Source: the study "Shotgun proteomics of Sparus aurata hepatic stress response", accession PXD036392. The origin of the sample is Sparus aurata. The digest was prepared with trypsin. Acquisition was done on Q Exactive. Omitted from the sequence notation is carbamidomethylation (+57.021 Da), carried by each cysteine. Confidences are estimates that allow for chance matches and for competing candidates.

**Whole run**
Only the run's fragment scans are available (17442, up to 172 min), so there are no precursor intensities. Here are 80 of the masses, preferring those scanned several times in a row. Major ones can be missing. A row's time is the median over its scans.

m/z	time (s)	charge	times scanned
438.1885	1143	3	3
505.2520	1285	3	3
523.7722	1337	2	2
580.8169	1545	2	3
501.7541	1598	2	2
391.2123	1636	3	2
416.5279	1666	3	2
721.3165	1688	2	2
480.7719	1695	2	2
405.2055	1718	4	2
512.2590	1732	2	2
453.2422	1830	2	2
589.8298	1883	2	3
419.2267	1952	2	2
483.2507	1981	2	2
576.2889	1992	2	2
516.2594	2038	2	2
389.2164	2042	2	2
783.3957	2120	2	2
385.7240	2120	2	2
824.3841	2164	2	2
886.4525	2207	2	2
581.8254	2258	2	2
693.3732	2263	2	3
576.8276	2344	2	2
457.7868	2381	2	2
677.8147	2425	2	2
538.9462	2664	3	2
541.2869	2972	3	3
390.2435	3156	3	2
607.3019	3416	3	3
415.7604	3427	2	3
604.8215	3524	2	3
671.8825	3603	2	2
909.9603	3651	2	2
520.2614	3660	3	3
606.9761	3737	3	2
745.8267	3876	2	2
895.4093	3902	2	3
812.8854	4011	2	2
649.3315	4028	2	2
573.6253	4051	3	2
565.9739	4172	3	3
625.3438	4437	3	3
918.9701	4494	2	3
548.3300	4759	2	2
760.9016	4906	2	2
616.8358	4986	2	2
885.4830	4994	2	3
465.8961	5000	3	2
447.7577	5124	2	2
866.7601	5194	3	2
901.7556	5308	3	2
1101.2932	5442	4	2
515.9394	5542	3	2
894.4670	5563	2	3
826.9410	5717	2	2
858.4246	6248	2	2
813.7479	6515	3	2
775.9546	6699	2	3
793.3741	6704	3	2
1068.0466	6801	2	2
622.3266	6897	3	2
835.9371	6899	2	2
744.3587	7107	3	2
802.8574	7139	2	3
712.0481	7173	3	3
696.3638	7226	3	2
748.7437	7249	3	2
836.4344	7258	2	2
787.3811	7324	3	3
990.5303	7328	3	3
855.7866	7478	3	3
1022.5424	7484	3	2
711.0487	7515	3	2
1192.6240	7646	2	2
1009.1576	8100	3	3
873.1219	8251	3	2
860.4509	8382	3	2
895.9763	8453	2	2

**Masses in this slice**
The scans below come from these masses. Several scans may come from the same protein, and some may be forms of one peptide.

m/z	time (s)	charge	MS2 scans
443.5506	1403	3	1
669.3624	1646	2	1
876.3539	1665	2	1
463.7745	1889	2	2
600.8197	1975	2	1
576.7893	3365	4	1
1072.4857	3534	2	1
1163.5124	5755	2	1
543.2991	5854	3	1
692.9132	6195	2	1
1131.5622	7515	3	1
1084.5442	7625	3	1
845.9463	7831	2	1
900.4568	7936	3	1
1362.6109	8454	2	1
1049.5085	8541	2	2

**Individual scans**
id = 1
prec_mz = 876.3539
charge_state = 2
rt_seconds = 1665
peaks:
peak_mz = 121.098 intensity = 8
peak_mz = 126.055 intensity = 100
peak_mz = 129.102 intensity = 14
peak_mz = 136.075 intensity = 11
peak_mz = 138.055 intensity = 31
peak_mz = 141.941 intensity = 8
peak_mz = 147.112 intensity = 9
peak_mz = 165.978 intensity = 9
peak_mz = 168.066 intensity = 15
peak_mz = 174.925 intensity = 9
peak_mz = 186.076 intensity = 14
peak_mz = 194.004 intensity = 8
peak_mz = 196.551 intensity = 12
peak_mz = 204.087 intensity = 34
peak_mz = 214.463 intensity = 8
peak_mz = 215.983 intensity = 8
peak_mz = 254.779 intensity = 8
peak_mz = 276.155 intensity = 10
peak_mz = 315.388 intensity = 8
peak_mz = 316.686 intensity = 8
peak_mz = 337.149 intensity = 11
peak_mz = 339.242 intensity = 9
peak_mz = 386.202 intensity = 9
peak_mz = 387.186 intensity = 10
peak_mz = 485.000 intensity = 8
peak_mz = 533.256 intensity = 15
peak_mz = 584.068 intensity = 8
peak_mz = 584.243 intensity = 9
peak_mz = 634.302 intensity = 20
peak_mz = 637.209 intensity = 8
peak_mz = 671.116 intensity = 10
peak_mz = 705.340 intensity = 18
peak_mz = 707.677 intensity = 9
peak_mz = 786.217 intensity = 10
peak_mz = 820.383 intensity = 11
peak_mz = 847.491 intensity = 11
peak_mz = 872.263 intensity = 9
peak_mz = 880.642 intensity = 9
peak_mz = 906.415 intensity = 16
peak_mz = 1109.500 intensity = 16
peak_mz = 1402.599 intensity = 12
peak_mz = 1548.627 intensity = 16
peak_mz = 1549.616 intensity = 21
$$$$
Matched peaks: none made
Leading candidate: no peptide assigned

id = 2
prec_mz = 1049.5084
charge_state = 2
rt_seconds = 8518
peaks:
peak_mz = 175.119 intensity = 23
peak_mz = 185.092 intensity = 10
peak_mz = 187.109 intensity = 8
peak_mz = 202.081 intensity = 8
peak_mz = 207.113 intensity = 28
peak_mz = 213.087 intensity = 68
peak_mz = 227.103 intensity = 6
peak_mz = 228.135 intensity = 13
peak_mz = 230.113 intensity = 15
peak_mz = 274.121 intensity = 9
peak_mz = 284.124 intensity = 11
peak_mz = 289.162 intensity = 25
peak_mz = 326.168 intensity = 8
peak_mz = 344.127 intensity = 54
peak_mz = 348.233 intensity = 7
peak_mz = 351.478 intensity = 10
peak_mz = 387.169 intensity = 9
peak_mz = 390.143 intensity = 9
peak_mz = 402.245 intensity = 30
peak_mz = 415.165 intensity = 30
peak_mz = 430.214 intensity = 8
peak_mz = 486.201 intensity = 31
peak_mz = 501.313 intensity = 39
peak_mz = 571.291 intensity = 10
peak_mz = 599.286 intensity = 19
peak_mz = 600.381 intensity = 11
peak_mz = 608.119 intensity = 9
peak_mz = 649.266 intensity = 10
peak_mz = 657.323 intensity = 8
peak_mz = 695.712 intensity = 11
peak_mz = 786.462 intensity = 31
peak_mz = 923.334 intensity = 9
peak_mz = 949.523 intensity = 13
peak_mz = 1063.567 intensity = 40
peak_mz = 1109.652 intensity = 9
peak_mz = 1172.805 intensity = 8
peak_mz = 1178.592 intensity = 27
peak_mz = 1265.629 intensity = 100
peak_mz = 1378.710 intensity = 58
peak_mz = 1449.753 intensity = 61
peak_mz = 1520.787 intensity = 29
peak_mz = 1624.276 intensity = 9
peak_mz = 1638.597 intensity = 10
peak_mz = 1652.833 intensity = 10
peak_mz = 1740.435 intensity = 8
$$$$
Matched peaks:
mz,ion
175.119,y1
185.092,int(PD-CO)
207.113,a2
213.087,int(PD)
228.135,int(IN)
274.121,int(MAA)
289.162,y2
344.127,int(PDM)
402.245,y3
415.165,int(PDMA)
486.201,int(PDMAA)
501.313,y4
599.286,int(PDMAAL)
600.381,y5
649.266,b6
786.462,y6
949.523,y7
1063.567,y8
1178.592,y9
1265.629,y10
1378.710,y11
1449.753,y12
1520.787,y13
Leading candidate: AYPDMAALSDNYWVVINR (high, 99%)

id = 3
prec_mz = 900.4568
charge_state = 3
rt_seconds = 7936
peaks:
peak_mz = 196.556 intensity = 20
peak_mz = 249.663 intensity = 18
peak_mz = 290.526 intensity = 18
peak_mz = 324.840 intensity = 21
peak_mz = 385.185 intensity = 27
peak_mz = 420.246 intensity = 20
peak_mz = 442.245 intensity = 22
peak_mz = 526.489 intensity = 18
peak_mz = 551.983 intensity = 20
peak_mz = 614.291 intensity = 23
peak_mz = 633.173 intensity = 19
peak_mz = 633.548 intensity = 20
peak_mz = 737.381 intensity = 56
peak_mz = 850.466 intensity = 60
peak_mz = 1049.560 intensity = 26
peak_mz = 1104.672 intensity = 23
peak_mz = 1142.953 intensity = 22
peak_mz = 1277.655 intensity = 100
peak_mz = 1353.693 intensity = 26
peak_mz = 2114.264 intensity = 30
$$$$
Matched peaks:
mz,ion
385.185,b5
420.246,y4
614.291,b7-NH3
737.381,y7
850.466,y8
1049.560,y10
1277.655,y12
Leading candidate: GGGNVVFVSSVAGYQPMQALGPYSVSK (low, 60%); something else (low, 40%)

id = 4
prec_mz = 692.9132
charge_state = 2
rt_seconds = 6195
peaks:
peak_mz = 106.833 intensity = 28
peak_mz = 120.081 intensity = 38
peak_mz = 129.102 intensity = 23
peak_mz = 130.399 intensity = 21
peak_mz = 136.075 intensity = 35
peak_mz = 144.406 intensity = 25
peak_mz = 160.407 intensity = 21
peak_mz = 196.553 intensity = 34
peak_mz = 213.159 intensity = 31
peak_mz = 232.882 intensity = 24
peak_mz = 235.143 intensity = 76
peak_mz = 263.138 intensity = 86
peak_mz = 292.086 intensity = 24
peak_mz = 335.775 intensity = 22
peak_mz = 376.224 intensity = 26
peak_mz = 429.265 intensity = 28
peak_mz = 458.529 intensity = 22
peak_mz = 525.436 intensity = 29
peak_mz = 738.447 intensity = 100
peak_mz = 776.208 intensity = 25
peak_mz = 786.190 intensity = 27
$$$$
Matched peaks:
mz,ion
129.102,y1-H2O
136.075,Imm-Y
213.159,int(VI)
235.143,a2
263.138,b2
376.224,b3
738.447,y7
Leading candidate: YVIVATPPGLNLK (fairly high, 90%)

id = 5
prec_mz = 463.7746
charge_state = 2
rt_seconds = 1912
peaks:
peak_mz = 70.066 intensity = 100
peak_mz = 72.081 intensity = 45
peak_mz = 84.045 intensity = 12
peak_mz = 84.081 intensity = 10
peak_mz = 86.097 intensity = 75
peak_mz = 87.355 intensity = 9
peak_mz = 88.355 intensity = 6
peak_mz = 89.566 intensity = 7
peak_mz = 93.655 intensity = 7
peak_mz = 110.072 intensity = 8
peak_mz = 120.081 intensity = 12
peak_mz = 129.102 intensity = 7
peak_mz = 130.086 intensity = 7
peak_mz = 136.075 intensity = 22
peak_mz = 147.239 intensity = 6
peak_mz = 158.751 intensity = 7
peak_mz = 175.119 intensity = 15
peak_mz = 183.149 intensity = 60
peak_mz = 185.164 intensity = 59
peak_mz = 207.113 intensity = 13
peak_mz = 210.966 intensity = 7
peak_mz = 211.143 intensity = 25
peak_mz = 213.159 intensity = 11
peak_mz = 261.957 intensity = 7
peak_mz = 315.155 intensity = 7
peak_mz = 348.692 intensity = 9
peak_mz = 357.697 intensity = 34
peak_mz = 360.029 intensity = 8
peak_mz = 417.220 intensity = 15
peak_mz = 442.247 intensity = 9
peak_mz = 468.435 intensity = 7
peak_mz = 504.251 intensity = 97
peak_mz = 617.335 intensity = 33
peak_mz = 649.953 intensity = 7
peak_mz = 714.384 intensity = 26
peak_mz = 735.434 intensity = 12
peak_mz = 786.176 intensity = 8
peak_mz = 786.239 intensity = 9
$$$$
Matched peaks:
mz,ion
70.066,Imm-P
72.081,Imm-V
84.045,Imm-Q-NH3
86.097,Imm-L/I
175.119,y1
183.149,int(PL-CO)
185.164,a2
211.143,int(PL)
213.159,b2
348.692,y7-H2O²⁺
357.697,y7²⁺
417.220,y4
504.251,y5
617.335,y6
714.384,y7
Leading candidate: LVPLSGGQR (high, 99%)

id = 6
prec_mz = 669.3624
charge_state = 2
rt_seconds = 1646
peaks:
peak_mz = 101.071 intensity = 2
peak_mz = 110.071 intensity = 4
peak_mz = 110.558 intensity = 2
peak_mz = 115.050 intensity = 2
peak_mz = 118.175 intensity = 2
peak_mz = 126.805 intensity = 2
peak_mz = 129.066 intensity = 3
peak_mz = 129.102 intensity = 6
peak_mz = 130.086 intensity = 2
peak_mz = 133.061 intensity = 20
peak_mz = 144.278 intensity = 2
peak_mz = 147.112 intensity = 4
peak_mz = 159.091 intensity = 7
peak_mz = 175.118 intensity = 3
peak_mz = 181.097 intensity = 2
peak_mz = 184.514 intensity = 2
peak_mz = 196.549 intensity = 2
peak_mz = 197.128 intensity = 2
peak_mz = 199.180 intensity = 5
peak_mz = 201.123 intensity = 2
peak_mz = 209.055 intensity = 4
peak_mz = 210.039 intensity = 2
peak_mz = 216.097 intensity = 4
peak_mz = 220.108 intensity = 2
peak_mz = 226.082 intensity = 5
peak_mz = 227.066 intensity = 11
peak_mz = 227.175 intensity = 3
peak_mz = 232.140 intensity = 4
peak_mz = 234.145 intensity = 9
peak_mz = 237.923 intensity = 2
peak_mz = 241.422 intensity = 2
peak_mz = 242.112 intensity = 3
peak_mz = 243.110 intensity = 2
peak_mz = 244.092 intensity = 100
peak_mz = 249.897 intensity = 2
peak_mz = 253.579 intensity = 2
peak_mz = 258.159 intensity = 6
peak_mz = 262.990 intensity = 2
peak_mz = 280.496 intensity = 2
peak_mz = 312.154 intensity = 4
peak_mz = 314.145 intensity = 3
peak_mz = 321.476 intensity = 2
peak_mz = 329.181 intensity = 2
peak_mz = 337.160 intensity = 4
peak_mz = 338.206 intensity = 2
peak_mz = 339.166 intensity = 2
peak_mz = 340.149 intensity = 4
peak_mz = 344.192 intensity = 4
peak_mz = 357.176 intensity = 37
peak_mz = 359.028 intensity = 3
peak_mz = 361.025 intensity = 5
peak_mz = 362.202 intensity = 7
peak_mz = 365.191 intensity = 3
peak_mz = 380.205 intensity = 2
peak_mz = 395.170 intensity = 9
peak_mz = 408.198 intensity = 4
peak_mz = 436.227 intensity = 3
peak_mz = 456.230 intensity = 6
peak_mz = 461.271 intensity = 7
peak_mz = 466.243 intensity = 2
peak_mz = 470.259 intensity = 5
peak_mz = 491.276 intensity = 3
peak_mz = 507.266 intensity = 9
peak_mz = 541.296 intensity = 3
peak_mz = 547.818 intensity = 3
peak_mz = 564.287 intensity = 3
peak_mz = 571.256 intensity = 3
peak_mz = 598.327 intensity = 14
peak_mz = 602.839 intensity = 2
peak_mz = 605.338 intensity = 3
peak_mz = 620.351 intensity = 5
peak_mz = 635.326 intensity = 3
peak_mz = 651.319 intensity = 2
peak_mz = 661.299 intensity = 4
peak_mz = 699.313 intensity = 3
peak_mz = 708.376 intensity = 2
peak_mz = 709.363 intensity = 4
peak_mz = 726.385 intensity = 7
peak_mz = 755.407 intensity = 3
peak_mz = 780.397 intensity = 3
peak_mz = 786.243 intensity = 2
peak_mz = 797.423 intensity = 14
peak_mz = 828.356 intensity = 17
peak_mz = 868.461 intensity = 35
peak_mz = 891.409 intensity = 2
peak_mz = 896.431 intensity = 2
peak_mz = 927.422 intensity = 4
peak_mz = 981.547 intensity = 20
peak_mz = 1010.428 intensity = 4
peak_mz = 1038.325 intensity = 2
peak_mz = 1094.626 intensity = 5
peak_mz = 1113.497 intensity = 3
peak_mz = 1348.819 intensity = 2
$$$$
Matched peaks:
mz,ion
101.071,Imm-Q
110.071,Imm-H
129.102,y1-H2O
130.086,y1-NH3
147.112,y1
199.180,int(LL-CO)
216.097,a2
226.082,b2-H2O
227.066,b2-NH3
227.175,int(LL)
234.145,y2
244.092,b2
329.181,a3
337.160,int(AQH)
339.166,b3-H2O
340.149,b3-NH3
344.192,y3-H2O
357.176,b3
362.202,y3
365.191,int(QHV)
408.198,int(AAQH)
436.227,int(AQHV)
461.271,y4
470.259,b4
491.276,y9²⁺
541.296,b5
547.818,y10²⁺
598.327,y5
602.839,y11-H2O²⁺
708.376,y6-H2O
709.363,y6-NH3
726.385,y6
780.397,y7-NH3
797.423,y7
868.461,y8
981.547,y9
1094.626,y10
Leading candidate: DQLLAAQHVQSK (high, 99%)
Looks chimeric with: EPWVEQDSHGR, charge 2, m/z 670.30; its peaks: y1 175.118, y2 232.140, y4 456.230, y5 571.256, y6 699.313, y7 828.356, y8 927.422, y9 1113.497

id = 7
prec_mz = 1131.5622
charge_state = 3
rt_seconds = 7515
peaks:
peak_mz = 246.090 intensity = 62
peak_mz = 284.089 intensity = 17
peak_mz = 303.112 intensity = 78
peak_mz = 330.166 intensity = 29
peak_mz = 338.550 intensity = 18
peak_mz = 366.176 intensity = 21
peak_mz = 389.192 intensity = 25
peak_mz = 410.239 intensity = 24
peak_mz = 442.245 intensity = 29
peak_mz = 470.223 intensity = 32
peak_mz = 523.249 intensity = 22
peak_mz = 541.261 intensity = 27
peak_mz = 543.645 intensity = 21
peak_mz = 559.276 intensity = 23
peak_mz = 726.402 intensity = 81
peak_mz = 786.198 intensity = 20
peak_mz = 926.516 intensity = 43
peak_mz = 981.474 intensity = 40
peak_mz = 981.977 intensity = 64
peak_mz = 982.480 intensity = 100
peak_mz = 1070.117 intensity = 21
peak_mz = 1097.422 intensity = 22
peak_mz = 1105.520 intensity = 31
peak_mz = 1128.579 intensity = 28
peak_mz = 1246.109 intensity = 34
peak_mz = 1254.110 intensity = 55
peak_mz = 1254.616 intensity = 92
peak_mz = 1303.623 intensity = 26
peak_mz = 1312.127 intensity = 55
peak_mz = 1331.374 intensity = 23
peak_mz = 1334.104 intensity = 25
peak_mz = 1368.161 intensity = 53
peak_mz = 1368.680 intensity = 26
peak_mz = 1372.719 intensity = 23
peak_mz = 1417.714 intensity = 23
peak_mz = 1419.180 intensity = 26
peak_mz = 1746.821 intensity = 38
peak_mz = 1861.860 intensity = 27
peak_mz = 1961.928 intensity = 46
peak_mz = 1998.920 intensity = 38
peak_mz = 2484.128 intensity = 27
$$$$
Matched peaks:
mz,ion
330.166,int(SEL)
410.239,int(PQAL)
541.261,b6-H2O
559.276,b6
726.402,y6
926.516,y8
981.977,b19²⁺
982.480,b19²⁺ 13C
1128.579,y10
1254.110,y23²⁺
1254.616,y23²⁺ 13C
1368.161,y25²⁺
1417.714,y26²⁺
1746.821,y16
1861.860,y17
1998.920,y18
Leading candidate: ASASELVIDPQALVHDSQTSSQSDLSPGHLFR (fairly high, 90%)

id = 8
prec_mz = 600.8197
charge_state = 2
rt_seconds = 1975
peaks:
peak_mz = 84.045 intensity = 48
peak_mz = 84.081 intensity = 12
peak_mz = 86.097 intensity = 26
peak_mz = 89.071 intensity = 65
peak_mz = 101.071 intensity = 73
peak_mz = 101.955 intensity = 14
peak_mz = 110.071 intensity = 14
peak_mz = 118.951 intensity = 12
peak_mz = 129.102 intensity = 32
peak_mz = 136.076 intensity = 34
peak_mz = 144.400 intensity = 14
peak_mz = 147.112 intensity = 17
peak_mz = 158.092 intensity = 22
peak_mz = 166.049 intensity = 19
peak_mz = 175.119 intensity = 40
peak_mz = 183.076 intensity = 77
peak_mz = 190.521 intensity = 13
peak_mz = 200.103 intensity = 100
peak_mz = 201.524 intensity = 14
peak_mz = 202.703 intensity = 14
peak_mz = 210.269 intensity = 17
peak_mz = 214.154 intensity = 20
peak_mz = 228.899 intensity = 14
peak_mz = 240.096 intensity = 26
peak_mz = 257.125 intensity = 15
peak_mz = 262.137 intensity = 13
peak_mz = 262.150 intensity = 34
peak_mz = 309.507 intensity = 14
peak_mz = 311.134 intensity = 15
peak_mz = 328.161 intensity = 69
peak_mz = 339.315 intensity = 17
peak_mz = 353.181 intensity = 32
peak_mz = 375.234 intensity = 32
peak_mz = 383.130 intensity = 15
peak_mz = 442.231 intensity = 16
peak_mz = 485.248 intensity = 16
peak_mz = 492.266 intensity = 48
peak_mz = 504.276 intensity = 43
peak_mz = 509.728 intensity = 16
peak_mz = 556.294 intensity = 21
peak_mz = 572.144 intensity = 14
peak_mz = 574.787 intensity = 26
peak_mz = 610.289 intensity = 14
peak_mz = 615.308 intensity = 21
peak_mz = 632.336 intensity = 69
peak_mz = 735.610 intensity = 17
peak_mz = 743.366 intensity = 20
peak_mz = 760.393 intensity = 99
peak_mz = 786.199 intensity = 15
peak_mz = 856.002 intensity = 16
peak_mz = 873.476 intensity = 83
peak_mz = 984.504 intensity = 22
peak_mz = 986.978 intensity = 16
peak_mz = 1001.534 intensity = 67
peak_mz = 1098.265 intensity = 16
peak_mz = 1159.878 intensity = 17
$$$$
Matched peaks:
mz,ion
84.045,Imm-E-H2O
86.097,Imm-L/I
101.071,Imm-Q
158.092,y1-NH3
175.119,y1
183.076,b2-NH3
200.103,b2
257.125,int(QQ)
262.150,y2
311.134,b3-NH3
328.161,b3
375.234,y3
492.266,y8-H2O²⁺
504.276,y4
556.294,y9-H2O²⁺
615.308,y5-NH3
632.336,y5
743.366,y6-NH3
760.393,y6
873.476,y7
984.504,y8-NH3
1001.534,y8
Leading candidate: AQQLQQELSR (high, 99%)

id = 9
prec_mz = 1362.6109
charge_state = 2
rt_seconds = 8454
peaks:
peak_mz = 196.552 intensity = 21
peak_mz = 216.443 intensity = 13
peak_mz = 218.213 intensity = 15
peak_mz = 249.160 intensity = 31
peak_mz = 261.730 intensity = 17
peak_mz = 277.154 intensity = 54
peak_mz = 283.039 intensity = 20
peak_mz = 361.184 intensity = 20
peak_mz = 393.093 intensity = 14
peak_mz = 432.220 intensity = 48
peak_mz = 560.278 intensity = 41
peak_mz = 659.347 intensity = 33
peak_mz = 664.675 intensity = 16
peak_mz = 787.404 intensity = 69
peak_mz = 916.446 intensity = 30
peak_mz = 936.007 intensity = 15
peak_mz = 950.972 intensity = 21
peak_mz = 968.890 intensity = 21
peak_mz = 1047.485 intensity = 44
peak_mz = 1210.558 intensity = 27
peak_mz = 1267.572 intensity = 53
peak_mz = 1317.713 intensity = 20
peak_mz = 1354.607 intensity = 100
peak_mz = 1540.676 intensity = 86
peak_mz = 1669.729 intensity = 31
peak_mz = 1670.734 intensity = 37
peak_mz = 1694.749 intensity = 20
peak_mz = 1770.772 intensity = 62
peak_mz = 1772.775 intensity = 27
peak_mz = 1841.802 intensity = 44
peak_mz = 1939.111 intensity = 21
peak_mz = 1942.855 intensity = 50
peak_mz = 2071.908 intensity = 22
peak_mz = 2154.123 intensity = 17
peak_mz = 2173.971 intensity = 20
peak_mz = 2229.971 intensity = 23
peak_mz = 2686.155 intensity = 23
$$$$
Matched peaks:
mz,ion
249.160,a2
277.154,b2
361.184,y3
432.220,y4
560.278,y5
659.347,y6
787.404,y8
916.446,y9
1047.485,y10
1210.558,y11
1267.572,y12
1354.607,y13
1540.676,y14
1669.729,y15
1670.734,y15 13C
1770.772,y16
1841.802,y17
1942.855,y18
2071.908,y19
2229.971,y21
Leading candidate: LYFAGTETATEWSGYMEGAVQAGER (high, 99%)

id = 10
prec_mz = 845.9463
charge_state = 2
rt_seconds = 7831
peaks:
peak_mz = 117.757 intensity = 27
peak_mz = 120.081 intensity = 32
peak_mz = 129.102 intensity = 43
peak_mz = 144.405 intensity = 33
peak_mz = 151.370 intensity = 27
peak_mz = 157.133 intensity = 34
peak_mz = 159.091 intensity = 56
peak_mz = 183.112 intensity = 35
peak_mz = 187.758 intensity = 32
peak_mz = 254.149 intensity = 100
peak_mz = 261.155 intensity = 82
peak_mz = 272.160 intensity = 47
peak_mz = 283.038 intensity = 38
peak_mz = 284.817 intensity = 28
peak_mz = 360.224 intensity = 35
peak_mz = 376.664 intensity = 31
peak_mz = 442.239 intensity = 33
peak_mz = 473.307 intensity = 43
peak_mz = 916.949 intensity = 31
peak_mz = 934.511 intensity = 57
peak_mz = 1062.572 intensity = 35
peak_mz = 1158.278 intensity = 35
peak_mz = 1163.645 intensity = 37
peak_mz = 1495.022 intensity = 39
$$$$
Matched peaks:
mz,ion
120.081,Imm-F
129.102,y1-H2O
159.091,Imm-W
183.112,b2-H2O
254.149,b3-H2O
261.155,y2
272.160,b3
360.224,y3
473.307,y4
934.511,y7
1062.572,y8
Leading candidate: LSALDEQWQFLVNK (fairly high, 90%)

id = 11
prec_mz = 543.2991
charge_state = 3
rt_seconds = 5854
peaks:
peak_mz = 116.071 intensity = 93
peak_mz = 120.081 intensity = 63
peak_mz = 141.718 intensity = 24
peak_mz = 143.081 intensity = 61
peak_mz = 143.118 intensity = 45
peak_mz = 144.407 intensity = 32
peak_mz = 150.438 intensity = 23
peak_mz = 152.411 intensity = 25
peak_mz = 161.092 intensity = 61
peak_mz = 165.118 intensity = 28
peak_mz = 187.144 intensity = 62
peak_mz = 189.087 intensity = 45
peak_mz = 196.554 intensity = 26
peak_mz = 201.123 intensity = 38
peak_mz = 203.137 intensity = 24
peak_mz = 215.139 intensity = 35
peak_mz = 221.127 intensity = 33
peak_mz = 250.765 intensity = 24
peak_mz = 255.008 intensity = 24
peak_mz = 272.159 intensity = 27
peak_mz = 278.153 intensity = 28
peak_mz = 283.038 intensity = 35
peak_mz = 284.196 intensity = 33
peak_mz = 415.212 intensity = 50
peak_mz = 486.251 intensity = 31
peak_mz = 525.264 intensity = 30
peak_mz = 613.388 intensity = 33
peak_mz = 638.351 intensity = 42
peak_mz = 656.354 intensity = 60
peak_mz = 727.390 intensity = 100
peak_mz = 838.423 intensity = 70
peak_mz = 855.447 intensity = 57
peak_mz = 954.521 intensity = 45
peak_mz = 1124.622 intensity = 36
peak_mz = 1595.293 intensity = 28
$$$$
Matched peaks:
mz,ion
161.092,a2
189.087,b2
272.159,int(TIG)
278.153,y2
284.196,int(IGL)
415.212,y3
486.251,y4
656.354,y6
727.390,y7
838.423,y8-NH3
855.447,y8
954.521,y9
1124.622,y11
Leading candidate: STTTIGLVQALGAHMK (high, 99%)

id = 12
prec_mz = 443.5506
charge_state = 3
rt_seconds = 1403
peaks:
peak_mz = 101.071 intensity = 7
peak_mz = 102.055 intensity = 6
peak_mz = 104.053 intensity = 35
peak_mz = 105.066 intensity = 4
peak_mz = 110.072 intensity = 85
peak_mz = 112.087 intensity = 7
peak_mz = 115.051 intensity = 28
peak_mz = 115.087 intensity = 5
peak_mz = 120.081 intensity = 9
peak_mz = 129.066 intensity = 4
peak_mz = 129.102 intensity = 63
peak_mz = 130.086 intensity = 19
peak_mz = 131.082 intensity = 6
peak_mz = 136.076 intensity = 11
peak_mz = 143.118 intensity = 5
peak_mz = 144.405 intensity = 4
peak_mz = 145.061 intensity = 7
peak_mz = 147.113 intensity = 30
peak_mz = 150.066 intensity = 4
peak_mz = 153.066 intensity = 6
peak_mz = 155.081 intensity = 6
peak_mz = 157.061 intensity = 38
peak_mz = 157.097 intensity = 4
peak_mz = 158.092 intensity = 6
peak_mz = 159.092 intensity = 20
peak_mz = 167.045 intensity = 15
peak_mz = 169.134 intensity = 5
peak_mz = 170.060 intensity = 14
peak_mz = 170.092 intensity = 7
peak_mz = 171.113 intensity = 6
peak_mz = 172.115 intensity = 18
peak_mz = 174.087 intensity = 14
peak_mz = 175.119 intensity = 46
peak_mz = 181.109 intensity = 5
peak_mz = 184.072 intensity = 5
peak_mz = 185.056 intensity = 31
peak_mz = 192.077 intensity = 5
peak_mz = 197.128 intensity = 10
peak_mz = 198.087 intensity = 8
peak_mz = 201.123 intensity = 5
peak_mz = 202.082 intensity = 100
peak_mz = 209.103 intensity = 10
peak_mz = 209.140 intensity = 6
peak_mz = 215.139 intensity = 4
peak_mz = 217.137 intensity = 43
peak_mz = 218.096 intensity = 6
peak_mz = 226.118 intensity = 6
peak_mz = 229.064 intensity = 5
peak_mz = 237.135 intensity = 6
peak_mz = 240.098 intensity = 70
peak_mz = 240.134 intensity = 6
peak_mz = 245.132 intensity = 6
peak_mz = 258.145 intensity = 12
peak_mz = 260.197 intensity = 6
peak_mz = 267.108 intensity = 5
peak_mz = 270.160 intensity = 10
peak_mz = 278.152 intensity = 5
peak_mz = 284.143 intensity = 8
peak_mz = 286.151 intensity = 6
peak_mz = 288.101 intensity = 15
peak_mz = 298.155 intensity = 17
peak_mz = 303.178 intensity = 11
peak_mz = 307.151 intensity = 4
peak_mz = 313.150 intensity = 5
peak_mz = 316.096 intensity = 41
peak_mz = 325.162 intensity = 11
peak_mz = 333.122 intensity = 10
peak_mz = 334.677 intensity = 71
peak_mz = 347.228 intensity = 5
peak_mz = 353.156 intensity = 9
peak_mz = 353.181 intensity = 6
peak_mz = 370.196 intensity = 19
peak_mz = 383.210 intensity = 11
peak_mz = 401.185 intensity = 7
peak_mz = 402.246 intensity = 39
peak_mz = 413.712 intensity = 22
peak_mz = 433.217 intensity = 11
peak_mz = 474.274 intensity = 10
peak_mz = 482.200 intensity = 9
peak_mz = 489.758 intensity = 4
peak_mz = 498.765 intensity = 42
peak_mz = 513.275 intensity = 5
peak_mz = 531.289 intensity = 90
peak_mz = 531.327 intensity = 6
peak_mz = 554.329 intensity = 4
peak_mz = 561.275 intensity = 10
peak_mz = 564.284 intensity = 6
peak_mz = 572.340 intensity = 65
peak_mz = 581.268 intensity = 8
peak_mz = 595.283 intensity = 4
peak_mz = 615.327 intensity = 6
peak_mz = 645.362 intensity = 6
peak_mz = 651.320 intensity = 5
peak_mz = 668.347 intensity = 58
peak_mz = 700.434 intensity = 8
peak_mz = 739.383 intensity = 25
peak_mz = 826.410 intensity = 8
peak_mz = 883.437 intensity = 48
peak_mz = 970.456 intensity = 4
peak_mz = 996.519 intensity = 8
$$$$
Matched peaks:
mz,ion
101.071,Imm-Q
102.055,Imm-E
104.053,Imm-M
110.072,Imm-H
112.087,Imm-R-NH3
143.118,int(LG-CO)
145.061,int(GS)
158.092,y1-NH3
171.113,int(LG)
174.087,a2
175.119,y1
181.109,int(AH-CO)
184.072,b2-H2O
185.056,b2-NH3
202.082,b2
209.103,int(AH)
217.137,int(ML-CO)
240.134,int(LGS-H2O)
245.132,int(ML)
258.145,int(LGS)
267.108,int(HE)
286.151,y2-NH3
303.178,y2
316.096,b3-NH3
333.122,b3
334.677,y5²⁺
353.156,int(GSAH)
370.196,y6²⁺
402.246,y3
413.712,y7²⁺
433.217,y8-H2O²⁺
489.758,y9-H2O²⁺
498.765,y9²⁺
513.275,y4-H2O
531.289,y4
564.284,y10²⁺
651.320,y5-NH3
668.347,y5
739.383,y6
826.410,y7
883.437,y8
996.519,y9
Leading candidate: SNMLGSAHEVQR (high, 99%)

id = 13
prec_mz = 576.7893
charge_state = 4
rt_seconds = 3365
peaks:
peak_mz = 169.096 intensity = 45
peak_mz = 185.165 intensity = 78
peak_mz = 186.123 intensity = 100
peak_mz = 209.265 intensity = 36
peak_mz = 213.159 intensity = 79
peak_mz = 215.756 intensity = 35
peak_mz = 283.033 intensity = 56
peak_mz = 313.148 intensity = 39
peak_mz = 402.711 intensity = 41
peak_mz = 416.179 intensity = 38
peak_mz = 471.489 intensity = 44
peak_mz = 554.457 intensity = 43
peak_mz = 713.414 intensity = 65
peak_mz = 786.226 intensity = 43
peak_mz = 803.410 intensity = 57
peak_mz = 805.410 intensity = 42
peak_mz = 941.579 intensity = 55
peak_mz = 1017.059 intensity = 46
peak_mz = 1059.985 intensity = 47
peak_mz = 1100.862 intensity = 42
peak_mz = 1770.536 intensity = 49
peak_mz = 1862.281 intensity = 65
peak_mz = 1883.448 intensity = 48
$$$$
Matched peaks: none made
Leading candidate: unassigned

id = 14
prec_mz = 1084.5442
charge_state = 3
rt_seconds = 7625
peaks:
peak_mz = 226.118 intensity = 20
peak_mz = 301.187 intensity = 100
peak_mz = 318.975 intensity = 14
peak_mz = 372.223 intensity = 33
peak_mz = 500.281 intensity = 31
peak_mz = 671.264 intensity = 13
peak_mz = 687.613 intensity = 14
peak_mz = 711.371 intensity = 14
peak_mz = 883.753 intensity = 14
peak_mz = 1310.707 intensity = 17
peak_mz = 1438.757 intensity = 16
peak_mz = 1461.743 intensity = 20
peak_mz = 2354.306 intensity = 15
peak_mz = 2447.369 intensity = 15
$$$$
Matched peaks:
mz,ion
226.118,int(APG)
301.187,y3
372.223,y4
711.371,y14-NH3²⁺
1310.707,y13
1438.757,y14
Leading candidate: VASELESEGLMAEEAPAVQAQQQELLGAAPGK (low, 60%); something else (low, 40%)

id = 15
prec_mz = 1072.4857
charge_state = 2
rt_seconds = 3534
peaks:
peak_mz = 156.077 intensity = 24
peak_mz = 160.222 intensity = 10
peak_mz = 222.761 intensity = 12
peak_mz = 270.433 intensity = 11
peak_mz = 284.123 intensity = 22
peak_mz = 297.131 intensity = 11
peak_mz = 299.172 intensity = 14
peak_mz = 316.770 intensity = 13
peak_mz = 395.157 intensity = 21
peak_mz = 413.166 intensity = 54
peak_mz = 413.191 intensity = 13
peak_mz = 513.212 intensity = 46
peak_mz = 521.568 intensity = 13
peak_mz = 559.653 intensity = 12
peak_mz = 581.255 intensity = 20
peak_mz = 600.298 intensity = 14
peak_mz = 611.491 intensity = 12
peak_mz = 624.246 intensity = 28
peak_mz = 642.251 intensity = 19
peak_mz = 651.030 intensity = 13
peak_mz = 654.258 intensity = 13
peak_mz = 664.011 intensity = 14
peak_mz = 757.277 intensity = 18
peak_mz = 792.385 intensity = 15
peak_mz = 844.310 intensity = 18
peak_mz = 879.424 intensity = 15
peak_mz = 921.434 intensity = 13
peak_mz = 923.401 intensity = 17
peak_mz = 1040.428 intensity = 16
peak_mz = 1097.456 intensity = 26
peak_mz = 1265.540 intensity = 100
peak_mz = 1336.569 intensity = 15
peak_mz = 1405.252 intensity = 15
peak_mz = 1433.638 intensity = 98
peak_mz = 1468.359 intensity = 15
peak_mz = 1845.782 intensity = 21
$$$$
Matched peaks:
mz,ion
156.077,y1
284.123,int(PAD)
299.172,b3
413.166,int(PADE)
513.212,y4
581.255,int(PADEPA)
624.246,y5-H2O
642.251,y5
757.277,y6
844.310,y7
879.424,b9
923.401,y18²⁺
1040.428,y9
1097.456,y10
1265.540,y12
1336.569,y13
1433.638,y14
1845.782,y18
Leading candidate: VAQPADEPAPAGPVSDEPMEH (high, 99%)

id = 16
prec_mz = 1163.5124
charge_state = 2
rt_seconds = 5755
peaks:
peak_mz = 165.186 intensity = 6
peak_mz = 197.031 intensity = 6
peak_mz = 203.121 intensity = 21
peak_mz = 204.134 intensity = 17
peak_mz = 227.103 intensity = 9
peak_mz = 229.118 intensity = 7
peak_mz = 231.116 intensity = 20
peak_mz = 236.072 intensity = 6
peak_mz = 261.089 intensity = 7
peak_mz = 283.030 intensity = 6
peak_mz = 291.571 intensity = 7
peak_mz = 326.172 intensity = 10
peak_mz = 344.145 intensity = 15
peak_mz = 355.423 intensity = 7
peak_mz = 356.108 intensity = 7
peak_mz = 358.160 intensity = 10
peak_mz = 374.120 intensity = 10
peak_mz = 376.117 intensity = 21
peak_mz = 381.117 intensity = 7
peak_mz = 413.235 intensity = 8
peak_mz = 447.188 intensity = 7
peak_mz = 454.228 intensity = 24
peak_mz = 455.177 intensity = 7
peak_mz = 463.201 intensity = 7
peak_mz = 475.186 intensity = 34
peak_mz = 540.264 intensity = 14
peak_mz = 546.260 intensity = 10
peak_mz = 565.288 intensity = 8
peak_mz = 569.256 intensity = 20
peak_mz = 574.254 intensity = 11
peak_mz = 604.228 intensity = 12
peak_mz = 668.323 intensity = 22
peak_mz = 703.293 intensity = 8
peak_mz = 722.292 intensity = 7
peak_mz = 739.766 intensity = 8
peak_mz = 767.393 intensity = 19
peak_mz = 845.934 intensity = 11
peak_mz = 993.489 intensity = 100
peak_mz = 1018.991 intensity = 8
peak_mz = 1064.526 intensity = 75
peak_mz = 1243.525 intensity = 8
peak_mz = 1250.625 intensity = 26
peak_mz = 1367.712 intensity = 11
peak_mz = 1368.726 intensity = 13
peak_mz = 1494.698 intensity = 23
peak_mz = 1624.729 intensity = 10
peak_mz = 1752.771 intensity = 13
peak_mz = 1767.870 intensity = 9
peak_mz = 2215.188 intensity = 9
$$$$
Matched peaks:
mz,ion
203.121,a2
204.134,y2
227.103,int(PE)
229.118,int(VE)
231.116,b2
261.089,int(ME)
326.172,int(PEV)
344.145,int(EDV)
356.108,int(EED-H2O)
358.160,int(VEE)
374.120,int(EED)
376.117,int(MED)
447.188,a4
454.228,y4
475.186,b4
540.264,int(PEVVD)
546.260,a5
569.256,y5
574.254,b5
668.323,y6
703.293,b6
767.393,y7
993.489,y9
1064.526,y10
1250.625,y12
1494.698,y14
1752.771,y16
Leading candidate: VMEDVEEDESVAPEVVDSYGK (high, 99%)

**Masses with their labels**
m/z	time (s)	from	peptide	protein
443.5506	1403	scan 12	SNMLGSAHEVQR	SPTAN1
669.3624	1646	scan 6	DQLLAAQHVQSK	SPTAN1
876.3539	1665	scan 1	unknown	-
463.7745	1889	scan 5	LVPLSGGQR	MTHFD1
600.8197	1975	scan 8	AQQLQQELSR	CDK5RAP3
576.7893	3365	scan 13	unknown	-
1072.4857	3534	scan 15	VAQPADEPAPAGPVSDEPMEH	PSMA1
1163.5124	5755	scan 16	VMEDVEEDESVAPEVVDSYGK	NANS
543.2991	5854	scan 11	STTTIGLVQALGAHMK	MTHFD1
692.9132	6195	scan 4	YVIVATPPGLNLK	mao
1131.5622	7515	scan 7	ASASELVIDPQALVHDSQTSSQSDLSPGHLFR	ENDOU
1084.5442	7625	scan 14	VASELESEGLMAEEAPAVQAQQQELLGAAPGK (uncertain)	SPTAN1, if the peptide is right
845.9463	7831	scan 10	LSALDEQWQFLVNK	SPTAN1
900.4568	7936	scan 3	GGGNVVFVSSVAGYQPMQALGPYSVSK (uncertain)	dhrs4, if the peptide is right
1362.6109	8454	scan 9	LYFAGTETATEWSGYMEGAVQAGER	mao
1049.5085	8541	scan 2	AYPDMAALSDNYWVVINR	TPP1

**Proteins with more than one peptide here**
- Scans 4 and 9: 2 peptides of Amine oxidase (mao, A0A671TPY8). These scans cover residues 310-322 and 472-496 of its 574 residues.
- Scans 5 and 11: 2 peptides of C-1-tetrahydrofolate synthase, cytoplasmic (MTHFD1, A0A671XDP2). These scans cover residues 386-401 and 478-486 of its 934 residues.
- Scans 6, 10 and 12: 3 peptides of Spectrin alpha chain, non-erythrocytic 1 (SPTAN1, A0A671Y1M2). These scans cover residues 1209-1220, 1621-1634 and 2029-2040 of its 2481 residues. Scan 14 may belong here too.